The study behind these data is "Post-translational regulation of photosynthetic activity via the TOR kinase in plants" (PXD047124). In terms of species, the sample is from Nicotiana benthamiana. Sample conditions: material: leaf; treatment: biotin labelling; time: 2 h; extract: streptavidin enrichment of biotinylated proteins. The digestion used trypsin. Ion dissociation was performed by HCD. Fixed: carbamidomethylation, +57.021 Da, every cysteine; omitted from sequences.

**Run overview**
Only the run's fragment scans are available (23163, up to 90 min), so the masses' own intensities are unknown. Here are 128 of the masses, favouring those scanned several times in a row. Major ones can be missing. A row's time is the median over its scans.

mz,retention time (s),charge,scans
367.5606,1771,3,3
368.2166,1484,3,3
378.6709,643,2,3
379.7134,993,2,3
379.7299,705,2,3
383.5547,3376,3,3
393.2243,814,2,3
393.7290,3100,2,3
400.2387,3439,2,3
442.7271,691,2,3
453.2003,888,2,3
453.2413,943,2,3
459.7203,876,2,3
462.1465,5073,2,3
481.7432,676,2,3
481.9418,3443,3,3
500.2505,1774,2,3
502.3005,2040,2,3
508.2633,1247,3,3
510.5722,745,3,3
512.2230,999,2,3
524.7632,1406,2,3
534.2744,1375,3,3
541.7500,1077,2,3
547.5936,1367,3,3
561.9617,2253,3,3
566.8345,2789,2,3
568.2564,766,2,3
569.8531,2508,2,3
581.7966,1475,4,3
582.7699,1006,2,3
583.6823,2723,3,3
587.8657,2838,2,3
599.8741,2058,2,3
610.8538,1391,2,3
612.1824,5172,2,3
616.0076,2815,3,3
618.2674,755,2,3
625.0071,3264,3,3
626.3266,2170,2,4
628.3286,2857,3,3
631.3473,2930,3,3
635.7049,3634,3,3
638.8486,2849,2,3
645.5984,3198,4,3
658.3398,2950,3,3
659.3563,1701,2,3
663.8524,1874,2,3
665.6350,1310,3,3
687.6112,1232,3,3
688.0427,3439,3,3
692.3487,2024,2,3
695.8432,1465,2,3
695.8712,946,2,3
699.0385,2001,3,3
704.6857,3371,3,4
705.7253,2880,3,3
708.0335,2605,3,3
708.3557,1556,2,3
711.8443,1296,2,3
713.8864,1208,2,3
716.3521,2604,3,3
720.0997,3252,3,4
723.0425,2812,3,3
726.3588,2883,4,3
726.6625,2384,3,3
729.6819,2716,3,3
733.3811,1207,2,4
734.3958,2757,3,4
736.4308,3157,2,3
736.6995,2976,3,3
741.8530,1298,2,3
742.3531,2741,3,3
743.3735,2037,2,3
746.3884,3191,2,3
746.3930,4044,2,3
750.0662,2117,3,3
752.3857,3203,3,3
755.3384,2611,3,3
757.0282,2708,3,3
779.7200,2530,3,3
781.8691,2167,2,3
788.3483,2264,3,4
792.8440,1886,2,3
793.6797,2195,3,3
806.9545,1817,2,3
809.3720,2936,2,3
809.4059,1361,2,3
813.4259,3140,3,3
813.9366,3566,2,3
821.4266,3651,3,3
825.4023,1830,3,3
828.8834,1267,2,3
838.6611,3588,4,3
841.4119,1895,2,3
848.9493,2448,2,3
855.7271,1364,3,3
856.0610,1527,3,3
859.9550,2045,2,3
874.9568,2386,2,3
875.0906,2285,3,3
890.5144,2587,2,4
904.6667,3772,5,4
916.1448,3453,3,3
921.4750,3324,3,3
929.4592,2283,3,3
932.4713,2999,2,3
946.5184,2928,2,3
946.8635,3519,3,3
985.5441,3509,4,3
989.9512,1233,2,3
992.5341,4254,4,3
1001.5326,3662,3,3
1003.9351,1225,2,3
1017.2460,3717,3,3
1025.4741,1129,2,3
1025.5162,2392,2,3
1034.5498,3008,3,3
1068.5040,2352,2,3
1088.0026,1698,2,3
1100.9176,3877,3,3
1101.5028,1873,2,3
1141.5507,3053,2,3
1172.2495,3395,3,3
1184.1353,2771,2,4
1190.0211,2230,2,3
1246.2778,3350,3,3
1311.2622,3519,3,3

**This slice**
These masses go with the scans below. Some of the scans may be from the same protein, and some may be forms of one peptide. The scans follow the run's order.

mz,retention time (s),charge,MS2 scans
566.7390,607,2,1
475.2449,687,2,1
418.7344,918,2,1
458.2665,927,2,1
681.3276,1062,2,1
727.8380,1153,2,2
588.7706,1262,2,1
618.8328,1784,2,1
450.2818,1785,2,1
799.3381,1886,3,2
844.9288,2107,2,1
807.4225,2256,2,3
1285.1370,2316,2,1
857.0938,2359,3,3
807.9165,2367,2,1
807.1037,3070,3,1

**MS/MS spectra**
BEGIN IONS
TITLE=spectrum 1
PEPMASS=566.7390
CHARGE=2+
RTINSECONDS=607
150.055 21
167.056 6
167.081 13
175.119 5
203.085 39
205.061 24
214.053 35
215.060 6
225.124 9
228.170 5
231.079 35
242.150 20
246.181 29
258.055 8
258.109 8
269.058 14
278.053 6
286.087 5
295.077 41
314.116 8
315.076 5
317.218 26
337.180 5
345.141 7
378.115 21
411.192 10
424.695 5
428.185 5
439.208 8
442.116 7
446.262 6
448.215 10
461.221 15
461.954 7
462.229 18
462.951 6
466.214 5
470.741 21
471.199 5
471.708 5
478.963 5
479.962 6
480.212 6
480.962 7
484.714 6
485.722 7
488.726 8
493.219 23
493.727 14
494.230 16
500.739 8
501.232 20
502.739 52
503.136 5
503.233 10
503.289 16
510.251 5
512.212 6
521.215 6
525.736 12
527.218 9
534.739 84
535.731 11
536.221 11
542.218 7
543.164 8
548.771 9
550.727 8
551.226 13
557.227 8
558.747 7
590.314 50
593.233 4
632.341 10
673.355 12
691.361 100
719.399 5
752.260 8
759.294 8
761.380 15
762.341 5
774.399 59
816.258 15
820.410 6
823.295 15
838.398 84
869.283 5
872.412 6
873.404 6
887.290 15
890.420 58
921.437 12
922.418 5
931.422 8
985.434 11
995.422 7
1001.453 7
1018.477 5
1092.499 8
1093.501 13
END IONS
Interpreted peaks:
691.361 → y7
534.739 → precursor-CH4SO 2+
838.398 → y8
774.399 → y8-CH4SO
590.314 → y6
295.077 → b2
246.181 → y2
317.218 → y3
378.115 → b3-CH4SO
503.289 → y5
823.295 → b8-CH4SO
816.258 → b7
887.290 → b8
673.355 → y7-H2O
411.192 → y8-NH3 2+
258.109 → int GEA
752.260 → b7-CH4SO
543.164 → b4
442.116 → b3
345.141 → int SGEA
446.262 → y4
869.283 → b8-H2O
228.170 → y2-H2O
337.180 → y7-H2O 2+
Sequences that fit:
1) MM[Dioxidation]M[Oxidation]TSGEAVK 65%
2) M[Dioxidation]MM[Oxidation]TSGEAVK 20%
These differ only in where the modification sits.
From: ADP/ATP translocase (LOC104213124, A0A1U7VG88, Nicotiana sylvestris)

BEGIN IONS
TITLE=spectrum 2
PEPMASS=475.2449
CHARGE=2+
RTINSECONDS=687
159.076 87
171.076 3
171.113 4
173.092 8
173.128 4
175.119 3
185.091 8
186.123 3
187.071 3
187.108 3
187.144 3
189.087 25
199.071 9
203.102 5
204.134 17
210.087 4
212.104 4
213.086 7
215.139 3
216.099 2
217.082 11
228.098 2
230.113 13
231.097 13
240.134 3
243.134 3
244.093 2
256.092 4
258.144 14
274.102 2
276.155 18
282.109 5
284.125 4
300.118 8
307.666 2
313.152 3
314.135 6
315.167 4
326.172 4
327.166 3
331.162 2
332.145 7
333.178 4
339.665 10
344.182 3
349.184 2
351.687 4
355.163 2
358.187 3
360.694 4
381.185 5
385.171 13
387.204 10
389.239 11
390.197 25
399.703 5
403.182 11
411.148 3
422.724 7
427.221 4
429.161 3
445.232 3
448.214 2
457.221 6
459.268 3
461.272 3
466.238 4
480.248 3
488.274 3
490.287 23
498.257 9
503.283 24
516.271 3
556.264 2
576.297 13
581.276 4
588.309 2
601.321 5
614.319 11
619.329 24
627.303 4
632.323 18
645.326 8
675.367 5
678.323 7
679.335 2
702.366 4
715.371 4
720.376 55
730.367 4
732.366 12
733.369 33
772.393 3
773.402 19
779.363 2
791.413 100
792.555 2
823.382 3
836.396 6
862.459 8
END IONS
Interpreted peaks: none
Sequences that fit: no peptide assigned

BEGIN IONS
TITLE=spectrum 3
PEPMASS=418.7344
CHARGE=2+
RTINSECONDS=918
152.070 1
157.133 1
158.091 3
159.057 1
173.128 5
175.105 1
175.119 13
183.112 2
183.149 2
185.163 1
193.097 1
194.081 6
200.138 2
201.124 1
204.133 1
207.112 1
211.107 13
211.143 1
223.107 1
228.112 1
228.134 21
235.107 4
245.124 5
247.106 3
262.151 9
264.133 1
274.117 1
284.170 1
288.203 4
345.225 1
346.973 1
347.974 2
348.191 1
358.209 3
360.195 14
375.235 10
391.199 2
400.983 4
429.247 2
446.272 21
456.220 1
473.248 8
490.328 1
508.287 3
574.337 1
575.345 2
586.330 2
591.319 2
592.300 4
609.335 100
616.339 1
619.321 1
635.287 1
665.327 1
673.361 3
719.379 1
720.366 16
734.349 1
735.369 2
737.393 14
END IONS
Interpreted peaks:
609.335 → y5
228.134 → b2
446.272 → y4
720.366 → y6-NH3
360.195 → y6-H2O 2+
737.393 → y6
175.119 → y1
211.107 → b2-NH3
375.235 → y3
262.151 → y2
173.128 → int LS-CO
245.124 → y2-NH3
235.107 → int YA
358.209 → y3-NH3
158.091 → y1-NH3
183.112 → int LS-H2O
200.138 → a2
391.199 → b3
591.319 → y5-H2O
429.247 → y4-NH3
201.124 → int LS
207.112 → int YA-CO
348.191 → int YAL
719.379 → y6-H2O
Sequences that fit:
1) VQYALSR 99%
From: 40S ribosomal protein S9-2-like (LOC104244773, A0A1U7YIB0, Nicotiana sylvestris)

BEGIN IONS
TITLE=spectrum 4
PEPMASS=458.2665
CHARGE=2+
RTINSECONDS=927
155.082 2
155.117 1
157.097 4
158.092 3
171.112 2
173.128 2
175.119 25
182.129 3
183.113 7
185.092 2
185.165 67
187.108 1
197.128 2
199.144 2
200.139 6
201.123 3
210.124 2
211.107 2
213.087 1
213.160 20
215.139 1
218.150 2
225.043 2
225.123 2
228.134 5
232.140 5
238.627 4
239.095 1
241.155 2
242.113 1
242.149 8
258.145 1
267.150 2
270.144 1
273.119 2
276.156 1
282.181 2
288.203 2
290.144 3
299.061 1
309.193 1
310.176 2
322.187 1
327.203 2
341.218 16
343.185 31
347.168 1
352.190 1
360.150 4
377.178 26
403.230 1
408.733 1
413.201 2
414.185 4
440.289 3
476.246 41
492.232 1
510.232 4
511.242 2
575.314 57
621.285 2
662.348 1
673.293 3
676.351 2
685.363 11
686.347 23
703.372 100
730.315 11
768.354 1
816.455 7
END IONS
Interpreted peaks:
703.372 → y6
185.165 → a2
575.314 → y5
476.246 → y4
343.185 → y6-H2O 2+
377.178 → y3
175.119 → y1
686.347 → y6-NH3
213.160 → b2
341.218 → b3
685.363 → y6-H2O
242.149 → int IQ
816.455 → y7
200.139 → int QV-CO
228.134 → int QV
360.150 → y3-NH3
238.627 → y4 2+
290.144 → y2
158.092 → y1-NH3
440.289 → b4
327.203 → int QVV
273.119 → y2-NH3
199.144 → int VV
352.190 → y6 2+
187.108 → int VS
408.733 → y7 2+
Sequences that fit:
1) VIQVVSDR 99%
From: Glyceraldehyde-3-phosphate dehydrogenase A, chloroplastic (GAPA, P09043, Nicotiana tabacum)
Apparently also in the isolation window: SPGYYDGR/2 at m/z 457.70, with b2 185.092, y2 232.140, b3 242.113, y3 347.168, y4 510.232, y5 673.293, y6 730.315

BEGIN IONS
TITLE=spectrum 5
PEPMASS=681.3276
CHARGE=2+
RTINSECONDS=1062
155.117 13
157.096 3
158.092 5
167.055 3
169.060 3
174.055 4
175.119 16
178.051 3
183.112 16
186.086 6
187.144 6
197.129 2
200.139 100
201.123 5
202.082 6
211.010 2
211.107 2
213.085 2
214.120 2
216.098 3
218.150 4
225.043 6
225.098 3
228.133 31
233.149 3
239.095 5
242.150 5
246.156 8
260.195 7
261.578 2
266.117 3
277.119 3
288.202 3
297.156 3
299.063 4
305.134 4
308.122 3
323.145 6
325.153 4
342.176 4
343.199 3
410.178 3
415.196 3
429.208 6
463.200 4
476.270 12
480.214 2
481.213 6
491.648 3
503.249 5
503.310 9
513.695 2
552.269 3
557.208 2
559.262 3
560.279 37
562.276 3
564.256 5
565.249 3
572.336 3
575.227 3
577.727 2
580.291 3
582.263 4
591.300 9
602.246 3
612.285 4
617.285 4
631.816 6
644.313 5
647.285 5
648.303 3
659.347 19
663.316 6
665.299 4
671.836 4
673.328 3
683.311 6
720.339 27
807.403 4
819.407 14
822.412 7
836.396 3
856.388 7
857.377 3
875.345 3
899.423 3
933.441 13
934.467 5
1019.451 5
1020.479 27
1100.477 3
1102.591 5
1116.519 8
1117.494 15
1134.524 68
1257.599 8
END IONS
Interpreted peaks:
200.139 → a2
1134.524 → y10
228.133 → b2
1020.479 → y9
720.339 → y6
1117.494 → y10-NH3
819.407 → y7
933.441 → y8
476.270 → y4
591.300 → y5
1116.519 → y10-H2O
260.195 → y2
202.082 → int NS
429.208 → b4
325.153 → b3-NH3
342.176 → b3
211.107 → b2-NH3
214.120 → int NV
Sequences that fit:
1) NINSNVEDSELK 99%
From: Protein MEI2-like 2 isoform X1 (LOC104223401, A0A1U7WG04, Nicotiana sylvestris)

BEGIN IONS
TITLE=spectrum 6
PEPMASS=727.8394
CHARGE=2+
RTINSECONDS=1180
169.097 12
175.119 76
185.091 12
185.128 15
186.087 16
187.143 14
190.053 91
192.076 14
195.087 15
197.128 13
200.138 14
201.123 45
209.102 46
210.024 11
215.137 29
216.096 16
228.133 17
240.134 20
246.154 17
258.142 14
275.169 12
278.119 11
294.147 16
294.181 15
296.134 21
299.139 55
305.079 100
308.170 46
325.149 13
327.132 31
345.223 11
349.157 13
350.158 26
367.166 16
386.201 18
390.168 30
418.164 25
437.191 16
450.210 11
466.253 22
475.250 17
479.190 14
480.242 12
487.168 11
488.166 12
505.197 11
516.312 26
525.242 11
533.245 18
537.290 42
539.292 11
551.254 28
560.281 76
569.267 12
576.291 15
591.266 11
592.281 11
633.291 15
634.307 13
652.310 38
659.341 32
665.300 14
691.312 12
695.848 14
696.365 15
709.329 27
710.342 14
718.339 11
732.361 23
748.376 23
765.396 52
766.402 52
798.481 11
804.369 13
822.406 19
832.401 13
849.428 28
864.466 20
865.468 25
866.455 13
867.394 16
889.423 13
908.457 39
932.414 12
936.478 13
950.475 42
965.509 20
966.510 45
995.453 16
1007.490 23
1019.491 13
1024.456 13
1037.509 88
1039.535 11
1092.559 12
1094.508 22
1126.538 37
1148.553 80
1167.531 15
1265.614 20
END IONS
Interpreted peaks:
305.079 → b2
190.053 → b1
1037.509 → y10
950.475 → y9
390.168 → a3
849.428 → y8
418.164 → b3
748.376 → y7
1265.614 → y12
386.201 → y3-H2O
475.250 → y4
576.291 → y5
258.142 → y2-NH3
832.401 → y8-NH3
1019.491 → y10-H2O
275.169 → y2
505.197 → b4
Sequences that fit:
1) [Acetyl]-M[Oxidation]DISTTTATAEQK 99%
From: Glycosyltransferase (UGT72AX1, A0A977TID4, Nicotiana benthamiana)

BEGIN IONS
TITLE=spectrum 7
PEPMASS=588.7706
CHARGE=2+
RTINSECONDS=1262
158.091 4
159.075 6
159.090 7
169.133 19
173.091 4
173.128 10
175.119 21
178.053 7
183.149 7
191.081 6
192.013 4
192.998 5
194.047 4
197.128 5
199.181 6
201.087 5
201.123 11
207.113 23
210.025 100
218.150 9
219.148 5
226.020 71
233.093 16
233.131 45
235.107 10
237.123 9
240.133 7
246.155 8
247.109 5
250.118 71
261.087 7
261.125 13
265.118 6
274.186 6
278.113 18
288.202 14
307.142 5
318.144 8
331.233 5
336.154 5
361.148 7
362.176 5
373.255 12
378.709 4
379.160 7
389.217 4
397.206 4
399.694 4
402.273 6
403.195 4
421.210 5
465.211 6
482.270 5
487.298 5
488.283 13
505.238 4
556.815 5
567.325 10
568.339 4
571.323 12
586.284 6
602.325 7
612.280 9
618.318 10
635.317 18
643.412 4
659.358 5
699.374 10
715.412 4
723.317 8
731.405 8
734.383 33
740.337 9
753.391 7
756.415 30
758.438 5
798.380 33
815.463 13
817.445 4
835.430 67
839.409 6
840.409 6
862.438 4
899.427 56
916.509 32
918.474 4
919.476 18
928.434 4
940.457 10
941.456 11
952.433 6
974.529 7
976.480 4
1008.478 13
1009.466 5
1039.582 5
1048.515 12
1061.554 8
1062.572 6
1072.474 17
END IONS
Interpreted peaks:
250.118 → a2
835.430 → y7-CH4SO
899.427 → y7
798.380 → y6
734.383 → y6-CH4SO
175.119 → y1
635.317 → y5
278.113 → b2
488.283 → y4
571.323 → y5-CH4SO
373.255 → y3
379.160 → b3
261.087 → b2-NH3
361.148 → b3-H2O
274.186 → y2
399.694 → y6 2+
158.091 → y1-NH3
Sequences that fit:
1) NYTYM[Oxidation]DVVR 99%
From: Amino acid permease 6-like (LOC104240438, A0A1U7Y2W1, Nicotiana sylvestris)
Apparently also in the isolation window: AYTVQFGTCK/2 at m/z 587.78, with b2 235.107, y2 307.142, b3 336.154, y4 465.211, y5 612.280, y6 740.337, y7 839.409, y8 940.457

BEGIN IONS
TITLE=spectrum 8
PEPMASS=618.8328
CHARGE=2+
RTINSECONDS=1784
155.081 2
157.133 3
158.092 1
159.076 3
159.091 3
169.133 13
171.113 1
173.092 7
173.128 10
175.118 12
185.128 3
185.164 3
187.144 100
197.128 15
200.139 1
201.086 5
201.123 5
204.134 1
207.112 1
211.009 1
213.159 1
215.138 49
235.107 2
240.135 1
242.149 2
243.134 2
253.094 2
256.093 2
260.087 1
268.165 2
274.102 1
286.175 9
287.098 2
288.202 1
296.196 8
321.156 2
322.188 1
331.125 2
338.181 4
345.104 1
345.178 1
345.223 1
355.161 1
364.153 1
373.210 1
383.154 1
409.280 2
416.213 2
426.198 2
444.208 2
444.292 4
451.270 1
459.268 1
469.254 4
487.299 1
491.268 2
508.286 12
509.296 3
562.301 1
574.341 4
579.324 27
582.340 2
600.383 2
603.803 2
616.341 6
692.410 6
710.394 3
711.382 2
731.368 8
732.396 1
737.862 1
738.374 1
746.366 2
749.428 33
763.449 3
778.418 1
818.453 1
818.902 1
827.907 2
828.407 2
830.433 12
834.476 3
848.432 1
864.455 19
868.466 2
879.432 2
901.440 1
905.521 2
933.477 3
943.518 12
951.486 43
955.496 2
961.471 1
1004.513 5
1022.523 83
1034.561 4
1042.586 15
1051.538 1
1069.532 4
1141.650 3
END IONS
Interpreted peaks:
187.144 → a2
1022.523 → y10
215.138 → b2
951.486 → y9
749.428 → y7
579.324 → y5
864.455 → y8
197.128 → b2-H2O
508.286 → y4
175.118 → y1
286.175 → b3
692.410 → y6
1004.513 → y10-H2O
338.181 → y2
159.076 → int AS
933.477 → y9-H2O
185.128 → int LA
157.133 → int LA-CO
331.125 → int ASDG
242.149 → int GIA
268.165 → b3-H2O
321.156 → y2-NH3
256.093 → int ASD-H2O
158.092 → y1-NH3
274.102 → int ASD
171.113 → int GI
562.301 → y5-NH3
260.087 → int SDG
732.396 → y7-NH3
451.270 → y3
373.210 → b4
Sequences that fit:
1) TLASDGIAGLYR 99%
From: ADP/ATP translocase (LOC104213124, A0A1U7VG88, Nicotiana sylvestris)

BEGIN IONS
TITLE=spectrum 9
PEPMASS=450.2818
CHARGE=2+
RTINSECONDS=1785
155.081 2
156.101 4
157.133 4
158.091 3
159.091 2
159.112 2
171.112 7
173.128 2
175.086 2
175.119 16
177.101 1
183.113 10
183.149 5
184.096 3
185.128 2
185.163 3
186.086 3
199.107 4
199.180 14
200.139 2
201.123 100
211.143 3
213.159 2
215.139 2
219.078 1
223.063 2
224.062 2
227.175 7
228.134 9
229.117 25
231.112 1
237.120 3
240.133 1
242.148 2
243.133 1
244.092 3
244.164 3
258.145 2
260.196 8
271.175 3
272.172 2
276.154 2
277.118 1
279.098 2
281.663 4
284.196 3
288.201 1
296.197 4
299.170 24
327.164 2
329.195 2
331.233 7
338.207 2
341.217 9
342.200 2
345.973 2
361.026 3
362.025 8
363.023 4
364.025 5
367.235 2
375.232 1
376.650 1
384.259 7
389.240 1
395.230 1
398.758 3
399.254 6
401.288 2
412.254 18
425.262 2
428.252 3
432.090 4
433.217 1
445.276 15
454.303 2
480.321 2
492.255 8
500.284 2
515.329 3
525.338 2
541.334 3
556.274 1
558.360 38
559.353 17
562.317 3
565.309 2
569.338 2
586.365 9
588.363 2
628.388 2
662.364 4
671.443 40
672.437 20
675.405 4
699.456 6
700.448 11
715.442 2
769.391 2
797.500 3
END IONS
Interpreted peaks:
201.123 → a2
671.443 → y6
558.360 → y5
229.117 → b2
299.170 → int INA
445.276 → y4
199.180 → int LI-CO
228.134 → int IN
341.217 → int IIN
260.196 → y2
331.233 → y3
227.175 → int LI
186.086 → int NA
428.252 → y4-NH3
158.091 → int NA-CO
541.334 → y5-NH3
454.303 → int LIIN
342.200 → b3
200.139 → int IN-CO
Sequences that fit:
1) DLIINAIK 95%
From: NADP-dependent D-sorbitol-6-phosphate dehydrogenase-like (LOC104249826, A0A1U7YRP3, Nicotiana sylvestris)
Apparently also in the isolation window: AILNLSLR/2 at m/z 450.29, with y1 175.119, b2 185.128, y2 288.201, y3 375.232, b4 412.254, b5 525.338, y6 715.442

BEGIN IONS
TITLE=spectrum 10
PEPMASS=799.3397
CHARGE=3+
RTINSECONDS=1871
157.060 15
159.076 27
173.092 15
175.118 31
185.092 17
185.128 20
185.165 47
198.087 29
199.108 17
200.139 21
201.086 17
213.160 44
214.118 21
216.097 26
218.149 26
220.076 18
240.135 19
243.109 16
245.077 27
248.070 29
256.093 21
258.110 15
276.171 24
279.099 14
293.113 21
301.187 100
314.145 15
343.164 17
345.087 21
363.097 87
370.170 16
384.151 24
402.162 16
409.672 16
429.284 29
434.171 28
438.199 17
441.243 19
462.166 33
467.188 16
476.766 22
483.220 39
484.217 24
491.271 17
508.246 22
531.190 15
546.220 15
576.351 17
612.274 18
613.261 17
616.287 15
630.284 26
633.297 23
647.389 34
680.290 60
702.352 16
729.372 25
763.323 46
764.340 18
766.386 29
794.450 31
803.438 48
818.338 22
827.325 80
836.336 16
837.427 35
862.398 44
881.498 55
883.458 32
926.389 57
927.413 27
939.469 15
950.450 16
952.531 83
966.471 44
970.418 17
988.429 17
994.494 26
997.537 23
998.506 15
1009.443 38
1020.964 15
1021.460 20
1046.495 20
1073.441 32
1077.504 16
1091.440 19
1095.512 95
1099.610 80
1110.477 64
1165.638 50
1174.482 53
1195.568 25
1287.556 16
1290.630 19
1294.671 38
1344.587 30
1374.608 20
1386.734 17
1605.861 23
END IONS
Interpreted peaks:
363.097 → b3
827.325 → y7
1110.477 → y10-CH4SO
926.389 → y8
1174.482 → y10
462.166 → b4
1073.441 → y9
248.070 → b2
434.171 → a4
818.338 → b8-H2O
345.087 → b3-H2O
1374.608 → y12
1091.440 → b11-H2O
220.076 → a2
1287.556 → y11
836.336 → b8
531.190 → b5-H2O
Sequences that fit:
1) CSDVSSTVDASLTM[Oxidation]VMGDDM[Dioxidation]VK 20%
2) CSDVSSTVDASLTMVM[Dioxidation]GDDM[Oxidation]VK 10%
3) CSDVSSTVDASLTM[Oxidation]VM[Dioxidation]GDDMVK 10%
These differ only in where the modification sits.
From: Glyceraldehyde-3-phosphate dehydrogenase A, chloroplastic (GAPA, P09043, Nicotiana tabacum), if the peptide is right

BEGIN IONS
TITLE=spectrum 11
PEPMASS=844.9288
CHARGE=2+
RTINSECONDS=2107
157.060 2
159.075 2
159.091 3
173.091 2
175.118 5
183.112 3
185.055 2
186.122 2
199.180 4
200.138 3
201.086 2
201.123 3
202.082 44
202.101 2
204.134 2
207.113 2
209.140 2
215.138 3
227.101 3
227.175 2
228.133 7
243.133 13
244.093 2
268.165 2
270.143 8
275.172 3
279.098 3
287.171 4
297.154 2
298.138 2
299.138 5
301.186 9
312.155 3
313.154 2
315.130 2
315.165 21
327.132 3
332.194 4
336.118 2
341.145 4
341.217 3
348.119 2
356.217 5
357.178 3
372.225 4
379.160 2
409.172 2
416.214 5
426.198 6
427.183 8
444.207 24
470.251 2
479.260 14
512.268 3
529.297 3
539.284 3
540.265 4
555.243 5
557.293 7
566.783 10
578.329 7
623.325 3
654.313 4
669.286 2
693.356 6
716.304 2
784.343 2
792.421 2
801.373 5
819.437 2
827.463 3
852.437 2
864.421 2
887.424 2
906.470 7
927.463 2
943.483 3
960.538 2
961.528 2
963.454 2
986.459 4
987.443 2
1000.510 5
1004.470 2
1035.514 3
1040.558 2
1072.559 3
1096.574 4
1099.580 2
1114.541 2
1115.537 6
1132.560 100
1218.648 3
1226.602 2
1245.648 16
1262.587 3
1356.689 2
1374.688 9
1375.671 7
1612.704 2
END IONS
Interpreted peaks:
1132.560 → y10
202.082 → b2
444.207 → b4
315.165 → b3
1245.648 → y11
479.260 → y4
243.133 → int IE
566.783 → y10 2+
1374.688 → y12
427.183 → b4-NH3
578.329 → y5
906.470 → y8
228.133 → int NI
557.293 → b5
693.356 → y6
1115.537 → y10-NH3
426.198 → b4-H2O
555.243 → int PENVD
416.214 → a4
356.217 → int IEL
341.145 → int PEN
654.313 → int PENVDV
332.194 → y3
287.171 → a3
540.265 → b5-NH3
215.138 → int IE-CO
1035.514 → y9
227.101 → int PE
357.178 → int NIE
623.325 → y11 2+
200.138 → int NI-CO
529.297 → a5
275.172 → y2
539.284 → b5-H2O
185.055 → b2-NH3
1114.541 → y10-H2O
298.138 → b3-NH3
297.154 → b3-H2O
244.093 → int EN
1356.689 → y12-H2O
792.421 → y7
Sequences that fit:
1) SNIELPENVDVFGQK 99%
From: Plastoglobulin-1, chloroplastic (LOC104217638, A0A1U7VWA7, Nicotiana sylvestris)

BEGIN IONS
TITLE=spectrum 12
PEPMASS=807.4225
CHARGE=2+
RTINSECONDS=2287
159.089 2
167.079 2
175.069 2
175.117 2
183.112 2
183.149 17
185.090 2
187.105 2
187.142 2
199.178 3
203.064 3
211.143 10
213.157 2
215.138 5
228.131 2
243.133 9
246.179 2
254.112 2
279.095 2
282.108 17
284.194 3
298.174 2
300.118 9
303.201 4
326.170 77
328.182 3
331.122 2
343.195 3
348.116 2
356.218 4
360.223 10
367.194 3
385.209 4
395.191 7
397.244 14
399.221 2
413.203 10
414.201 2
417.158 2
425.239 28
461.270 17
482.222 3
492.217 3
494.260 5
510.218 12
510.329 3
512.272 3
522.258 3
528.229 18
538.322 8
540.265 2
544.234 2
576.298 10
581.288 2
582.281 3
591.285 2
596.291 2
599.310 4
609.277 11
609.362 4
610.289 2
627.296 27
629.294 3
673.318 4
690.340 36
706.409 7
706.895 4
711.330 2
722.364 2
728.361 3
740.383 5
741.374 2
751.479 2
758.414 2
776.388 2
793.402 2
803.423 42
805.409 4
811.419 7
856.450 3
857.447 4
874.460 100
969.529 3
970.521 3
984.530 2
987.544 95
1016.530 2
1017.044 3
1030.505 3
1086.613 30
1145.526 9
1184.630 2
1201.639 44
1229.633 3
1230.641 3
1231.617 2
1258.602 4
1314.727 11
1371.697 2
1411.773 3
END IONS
Interpreted peaks:
874.460 → y9
987.544 → y10
326.170 → int PLD
1201.639 → y12
803.423 → y8
690.340 → y7
1086.613 → y11
425.239 → int PLDV
627.296 → b6
528.229 → b5
461.270 → y5
183.149 → int PL-CO
282.108 → b3-H2O
510.218 → b5-H2O
1314.727 → y13
211.143 → int PL
576.298 → y6
413.203 → b4
360.223 → y4
300.118 → b3
538.322 → int PLDVI
395.191 → b4-H2O
811.419 → b8
740.383 → b7
609.362 → int PLDVIA
673.318 → y7-NH3
385.209 → a4
303.201 → y3
1411.773 → y14
970.521 → y10-NH3
856.450 → y9-H2O
343.195 → y4-NH3
284.194 → int VIA
203.064 → b2
969.529 → y10-H2O
399.221 → int DVIA
175.069 → a2
722.364 → b7-H2O
793.402 → b8-H2O
167.079 → int SP-H2O
228.131 → int IN
298.174 → int SPL
185.090 → int SP
331.122 → int NDT
246.179 → y2
213.157 → int VI
Sequences that fit:
1) DSPLDVIAINDTGGVK 99%
From: Glyceraldehyde-3-phosphate dehydrogenase A, chloroplastic (GAPA, P09043, Nicotiana tabacum)

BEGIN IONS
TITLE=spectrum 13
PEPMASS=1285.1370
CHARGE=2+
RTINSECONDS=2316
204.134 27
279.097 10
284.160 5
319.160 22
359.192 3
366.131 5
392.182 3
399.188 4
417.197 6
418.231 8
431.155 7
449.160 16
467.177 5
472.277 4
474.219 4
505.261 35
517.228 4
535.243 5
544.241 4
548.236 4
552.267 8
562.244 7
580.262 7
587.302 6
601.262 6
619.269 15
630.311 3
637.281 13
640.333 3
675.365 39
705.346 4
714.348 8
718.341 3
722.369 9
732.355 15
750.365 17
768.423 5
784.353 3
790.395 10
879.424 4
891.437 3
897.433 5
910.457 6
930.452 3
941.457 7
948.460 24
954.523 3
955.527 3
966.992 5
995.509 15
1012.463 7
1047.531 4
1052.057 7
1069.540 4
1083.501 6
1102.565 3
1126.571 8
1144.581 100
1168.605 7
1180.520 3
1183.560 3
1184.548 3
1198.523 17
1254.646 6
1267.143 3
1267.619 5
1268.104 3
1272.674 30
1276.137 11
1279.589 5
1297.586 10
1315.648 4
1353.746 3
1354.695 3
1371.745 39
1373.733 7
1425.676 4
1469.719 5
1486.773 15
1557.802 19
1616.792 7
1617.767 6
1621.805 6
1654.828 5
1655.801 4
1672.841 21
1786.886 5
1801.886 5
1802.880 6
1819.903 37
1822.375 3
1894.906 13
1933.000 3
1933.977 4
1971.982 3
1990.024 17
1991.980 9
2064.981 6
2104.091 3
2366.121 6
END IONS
Interpreted peaks:
1144.581 → y12
675.365 → y7
1371.745 → y14
1819.903 → y18
505.261 → y5
1272.674 → y13
204.134 → y2
948.460 → y10
319.160 → y3
1672.841 → y17
1557.802 → y16
1198.523 → b11
1990.024 → y20
750.365 → b7
449.160 → b4-H2O
995.509 → y20 2+
732.355 → b7-H2O
1486.773 → y15
619.269 → b6-H2O
1894.906 → b18
637.281 → b6
1276.137 → precursor-H2O 2+
279.097 → b2
1297.586 → b12
790.395 → y8
722.369 → a7
1126.571 → y12-H2O
552.267 → a5
418.231 → y4
1012.463 → b9
1052.057 → y21 2+
562.244 → b5-H2O
580.262 → b5
1802.880 → y18-NH3
2366.121 → b23
1083.501 → b10
910.457 → y18 2+
2064.981 → b20
417.197 → int DSTL
1621.805 → b15
897.433 → b8
366.131 → b3
467.177 → b4
1279.589 → b12-H2O
1801.886 → y18-H2O
966.992 → y19 2+
1654.828 → y17-H2O
1425.676 → b13
879.424 → b8-H2O
1047.531 → y11
1655.801 → y17-NH3
1971.982 → y20-H2O
359.192 → int STLG
1933.000 → y19
1353.746 → y14-H2O
1102.565 → y22 2+
891.437 → y9
1183.560 → b23 2+
930.452 → y10-H2O
1180.520 → b11-H2O
Sequences that fit:
1) YDSTLGIFDADVKPVGTDGISVDGK 99%
From: Glyceraldehyde-3-phosphate dehydrogenase A, chloroplastic (GAPA, P09043, Nicotiana tabacum)

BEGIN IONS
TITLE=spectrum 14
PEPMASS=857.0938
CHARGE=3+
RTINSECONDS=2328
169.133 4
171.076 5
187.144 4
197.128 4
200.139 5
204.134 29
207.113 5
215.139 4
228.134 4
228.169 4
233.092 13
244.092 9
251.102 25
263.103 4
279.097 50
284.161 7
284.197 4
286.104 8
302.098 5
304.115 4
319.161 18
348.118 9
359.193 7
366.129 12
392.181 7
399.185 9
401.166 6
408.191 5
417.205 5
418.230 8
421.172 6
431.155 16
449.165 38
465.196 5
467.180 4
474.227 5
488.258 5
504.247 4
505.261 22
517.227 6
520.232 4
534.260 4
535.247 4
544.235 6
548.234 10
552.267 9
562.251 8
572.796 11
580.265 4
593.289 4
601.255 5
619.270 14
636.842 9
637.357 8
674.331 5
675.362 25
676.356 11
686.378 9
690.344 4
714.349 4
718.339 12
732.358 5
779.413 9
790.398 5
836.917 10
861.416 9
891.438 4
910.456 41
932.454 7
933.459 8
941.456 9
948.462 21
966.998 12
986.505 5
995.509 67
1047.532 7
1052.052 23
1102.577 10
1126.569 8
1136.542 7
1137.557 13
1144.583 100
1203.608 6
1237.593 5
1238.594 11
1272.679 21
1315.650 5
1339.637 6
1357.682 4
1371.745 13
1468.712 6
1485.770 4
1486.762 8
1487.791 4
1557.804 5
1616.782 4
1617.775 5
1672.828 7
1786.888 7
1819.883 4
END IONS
The same neutral mass as scan 13, at another charge and at about the same time. The peaks in common include scan 13's y15, y16, y17, y18 2+, y19 2+, y20 2+, y21 2+ and y22 2+.
Interpreted peaks:
1144.583 → y12
995.509 → y20 2+
279.097 → b2
910.456 → y18 2+
449.165 → b4-H2O
204.134 → y2
251.102 → a2
675.362 → y7
1052.052 → y21 2+
505.261 → y5
948.462 → y10
1272.679 → y13
319.161 → y3
619.270 → b6-H2O
1371.745 → y14
966.998 → y19 2+
366.129 → b3
572.796 → y12 2+
1102.577 → y22 2+
836.917 → y17 2+
779.413 → y16 2+
552.267 → a5
686.378 → y14 2+
636.842 → y13 2+
348.118 → b3-H2O
1126.569 → y12-H2O
418.230 → y4
562.251 → b5-H2O
286.104 → int DST-H2O
1486.762 → y15
1672.828 → y17
1047.532 → y11
359.193 → int STLG
1203.608 → y24 2+
401.166 → int DADV
302.098 → int DAD
732.358 → b7-H2O
986.505 → y20-H2O 2+
1557.804 → y16
790.398 → y8
263.103 → int FD
215.139 → int TL
169.133 → int PV-CO
228.169 → int VK
197.128 → int PV
891.438 → y9
187.144 → int TL-CO
467.180 → b4
304.115 → int DST
284.197 → int LGI
580.265 → b5
Sequences that fit:
1) YDSTLGIFDADVKPVGTDGISVDGK 99%
From: Glyceraldehyde-3-phosphate dehydrogenase A, chloroplastic (GAPA, P09043, Nicotiana tabacum)

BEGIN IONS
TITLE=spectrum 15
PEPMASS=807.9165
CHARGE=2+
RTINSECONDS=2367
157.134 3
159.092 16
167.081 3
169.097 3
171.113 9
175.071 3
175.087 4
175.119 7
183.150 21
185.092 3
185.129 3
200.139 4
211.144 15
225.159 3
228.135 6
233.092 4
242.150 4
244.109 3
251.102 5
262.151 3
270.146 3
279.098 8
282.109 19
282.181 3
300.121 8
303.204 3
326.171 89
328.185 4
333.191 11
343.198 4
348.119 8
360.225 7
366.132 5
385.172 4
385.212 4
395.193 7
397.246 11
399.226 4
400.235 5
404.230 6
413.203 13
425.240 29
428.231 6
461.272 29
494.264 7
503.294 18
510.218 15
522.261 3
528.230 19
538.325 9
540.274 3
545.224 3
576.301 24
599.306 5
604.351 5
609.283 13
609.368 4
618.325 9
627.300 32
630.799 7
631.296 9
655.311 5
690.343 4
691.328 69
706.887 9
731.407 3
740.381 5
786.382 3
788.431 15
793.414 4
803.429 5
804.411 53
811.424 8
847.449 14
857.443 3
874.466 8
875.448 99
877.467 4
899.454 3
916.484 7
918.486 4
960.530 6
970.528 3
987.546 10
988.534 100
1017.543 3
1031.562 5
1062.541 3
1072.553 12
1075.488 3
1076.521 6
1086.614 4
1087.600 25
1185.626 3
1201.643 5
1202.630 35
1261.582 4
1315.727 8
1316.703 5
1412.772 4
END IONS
Relative to scan 12, the neutral mass is about 0.99 Da heavier. The peaks in common include scan 12's b5, b6, b7, b8, y3, y4, y5 and y6. Shifted by that mass: that scan's y7 to 691.328, y8 to 804.411, y9 to 875.448, y10 to 988.534, y11 to 1087.600.
Interpreted peaks:
988.534 → y10
875.448 → y9
326.171 → int PLD
691.328 → y7
804.411 → y8
1202.630 → y12
627.300 → b6
461.272 → y5
425.240 → int PLDV
1087.600 → y11
576.301 → y6
183.150 → int PL-CO
282.109 → b3-H2O
528.230 → b5
211.144 → int PL
510.218 → b5-H2O
609.283 → b6-H2O
413.203 → b4
706.887 → y14 2+
538.325 → int PLDVI
811.424 → b8
300.121 → b3
395.193 → b4-H2O
360.225 → y4
740.381 → b7
599.306 → a6
793.414 → b8-H2O
328.185 → int LDV
399.226 → int DVIA
343.198 → y4-NH3
385.212 → a4
1412.772 → y14
175.071 → a2
167.081 → int SP-H2O
157.134 → int IA-CO
970.528 → y10-H2O
857.443 → y9-H2O
303.204 → y3
185.129 → int IA
185.092 → int SP
Sequences that fit:
1) DSPLDVIAIN[Deamidated]DTGGVK 99%
From: Glyceraldehyde-3-phosphate dehydrogenase A, chloroplastic (GAPA, P09043, Nicotiana tabacum)

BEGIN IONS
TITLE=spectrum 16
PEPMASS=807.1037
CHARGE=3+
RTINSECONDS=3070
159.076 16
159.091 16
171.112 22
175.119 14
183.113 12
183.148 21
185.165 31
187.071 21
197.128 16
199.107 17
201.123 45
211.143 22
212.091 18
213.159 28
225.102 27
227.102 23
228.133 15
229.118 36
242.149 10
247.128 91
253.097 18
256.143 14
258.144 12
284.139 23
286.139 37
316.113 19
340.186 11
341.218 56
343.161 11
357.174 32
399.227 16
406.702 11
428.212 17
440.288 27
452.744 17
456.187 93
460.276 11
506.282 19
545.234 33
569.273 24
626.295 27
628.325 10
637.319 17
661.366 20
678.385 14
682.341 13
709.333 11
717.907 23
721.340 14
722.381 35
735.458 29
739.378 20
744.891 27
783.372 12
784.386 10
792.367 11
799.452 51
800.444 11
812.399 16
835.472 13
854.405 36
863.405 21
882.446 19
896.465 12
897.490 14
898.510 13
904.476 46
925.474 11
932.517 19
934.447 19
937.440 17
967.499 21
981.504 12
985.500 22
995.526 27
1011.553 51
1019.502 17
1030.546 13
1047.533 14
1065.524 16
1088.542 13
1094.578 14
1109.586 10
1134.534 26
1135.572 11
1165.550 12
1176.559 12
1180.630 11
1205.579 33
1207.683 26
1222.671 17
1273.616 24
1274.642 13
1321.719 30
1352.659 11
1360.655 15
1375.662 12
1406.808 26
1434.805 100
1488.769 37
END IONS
Relative to scan 4, the neutral mass is about 1503.77 Da heavier. Shared peaks include that scan's b2, b3 and b4.
Interpreted peaks:
1434.805 → b13
456.187 → int PWGD
247.128 → y2
341.218 → b3
1011.553 → b9
286.139 → int GDL
229.118 → y2-H2O
185.165 → a2
1321.719 → b12
213.159 → b2
440.288 → b4
626.295 → int PWGDLG
1406.808 → a13
1207.683 → b11
569.273 → int PWGDL
717.907 → b13 2+
985.500 → y9
967.499 → y9-H2O
661.366 → b12 2+
506.282 → b9 2+
159.091 → imm. W
399.227 → y4-H2O
1030.546 → b19 2+
981.504 → y18-H2O 2+
343.161 → int GDLG
Sequences that fit:
1) VIQVVSDRNPVNLPWGDLGIDL 90%
From: Glyceraldehyde-3-phosphate dehydrogenase A, chloroplastic (GAPA, P09043, Nicotiana tabacum)

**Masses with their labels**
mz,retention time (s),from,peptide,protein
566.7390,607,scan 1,MM[Dioxidation]M[Oxidation]TSGEAVK (site uncertain),ADP/ATP translocase (A0A1U7VG88)
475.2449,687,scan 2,unknown,-
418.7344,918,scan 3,VQYALSR,40S ribosomal protein S9-2-like (A0A1U7YIB0)
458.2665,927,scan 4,VIQVVSDR,GAPA
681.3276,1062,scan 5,NINSNVEDSELK,Protein MEI2-like 2 isoform X1 (A0A1U7WG04)
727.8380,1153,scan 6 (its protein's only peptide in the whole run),[Acetyl]-M[Oxidation]DISTTTATAEQK,UGT72AX1 (rests on one peptide)
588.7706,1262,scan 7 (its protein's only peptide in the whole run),NYTYM[Oxidation]DVVR,Amino acid permease 6-like (A0A1U7Y2W1) (rests on one peptide)
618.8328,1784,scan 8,TLASDGIAGLYR,ADP/ATP translocase (A0A1U7VG88)
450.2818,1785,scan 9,DLIINAIK,NADP-dependent D-sorbitol-6-phosphate dehydrogenase-like (A0A1U7YRP3)
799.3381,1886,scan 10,CSDVSSTVDASLTM[Oxidation]VMGDDM[Dioxidation]VK (only a guess),"GAPA, if the peptide is right"
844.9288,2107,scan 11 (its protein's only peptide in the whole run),SNIELPENVDVFGQK,"Plastoglobulin-1, chloroplastic (A0A1U7VWA7) (rests on one peptide)"
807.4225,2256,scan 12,DSPLDVIAINDTGGVK,GAPA
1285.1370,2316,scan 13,YDSTLGIFDADVKPVGTDGISVDGK,GAPA
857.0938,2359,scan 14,YDSTLGIFDADVKPVGTDGISVDGK,GAPA
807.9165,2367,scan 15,DSPLDVIAIN[Deamidated]DTGGVK,GAPA
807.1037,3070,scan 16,VIQVVSDRNPVNLPWGDLGIDL,GAPA

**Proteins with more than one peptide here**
- Scans 1 and 8: 2 peptides of ADP/ATP translocase (LOC104213124, A0A1U7VG88, Nicotiana sylvestris). These scans cover residues 294-305 and 369-378 of its 436 residues.
- Scans 4, 12, 13, 14, 15 and 16: 4 peptides of Glyceraldehyde-3-phosphate dehydrogenase A, chloroplastic (GAPA, P09043, Nicotiana tabacum). These scans cover residues 81-96 and 104-150 of its 392 residues. Scan 10 may belong here too.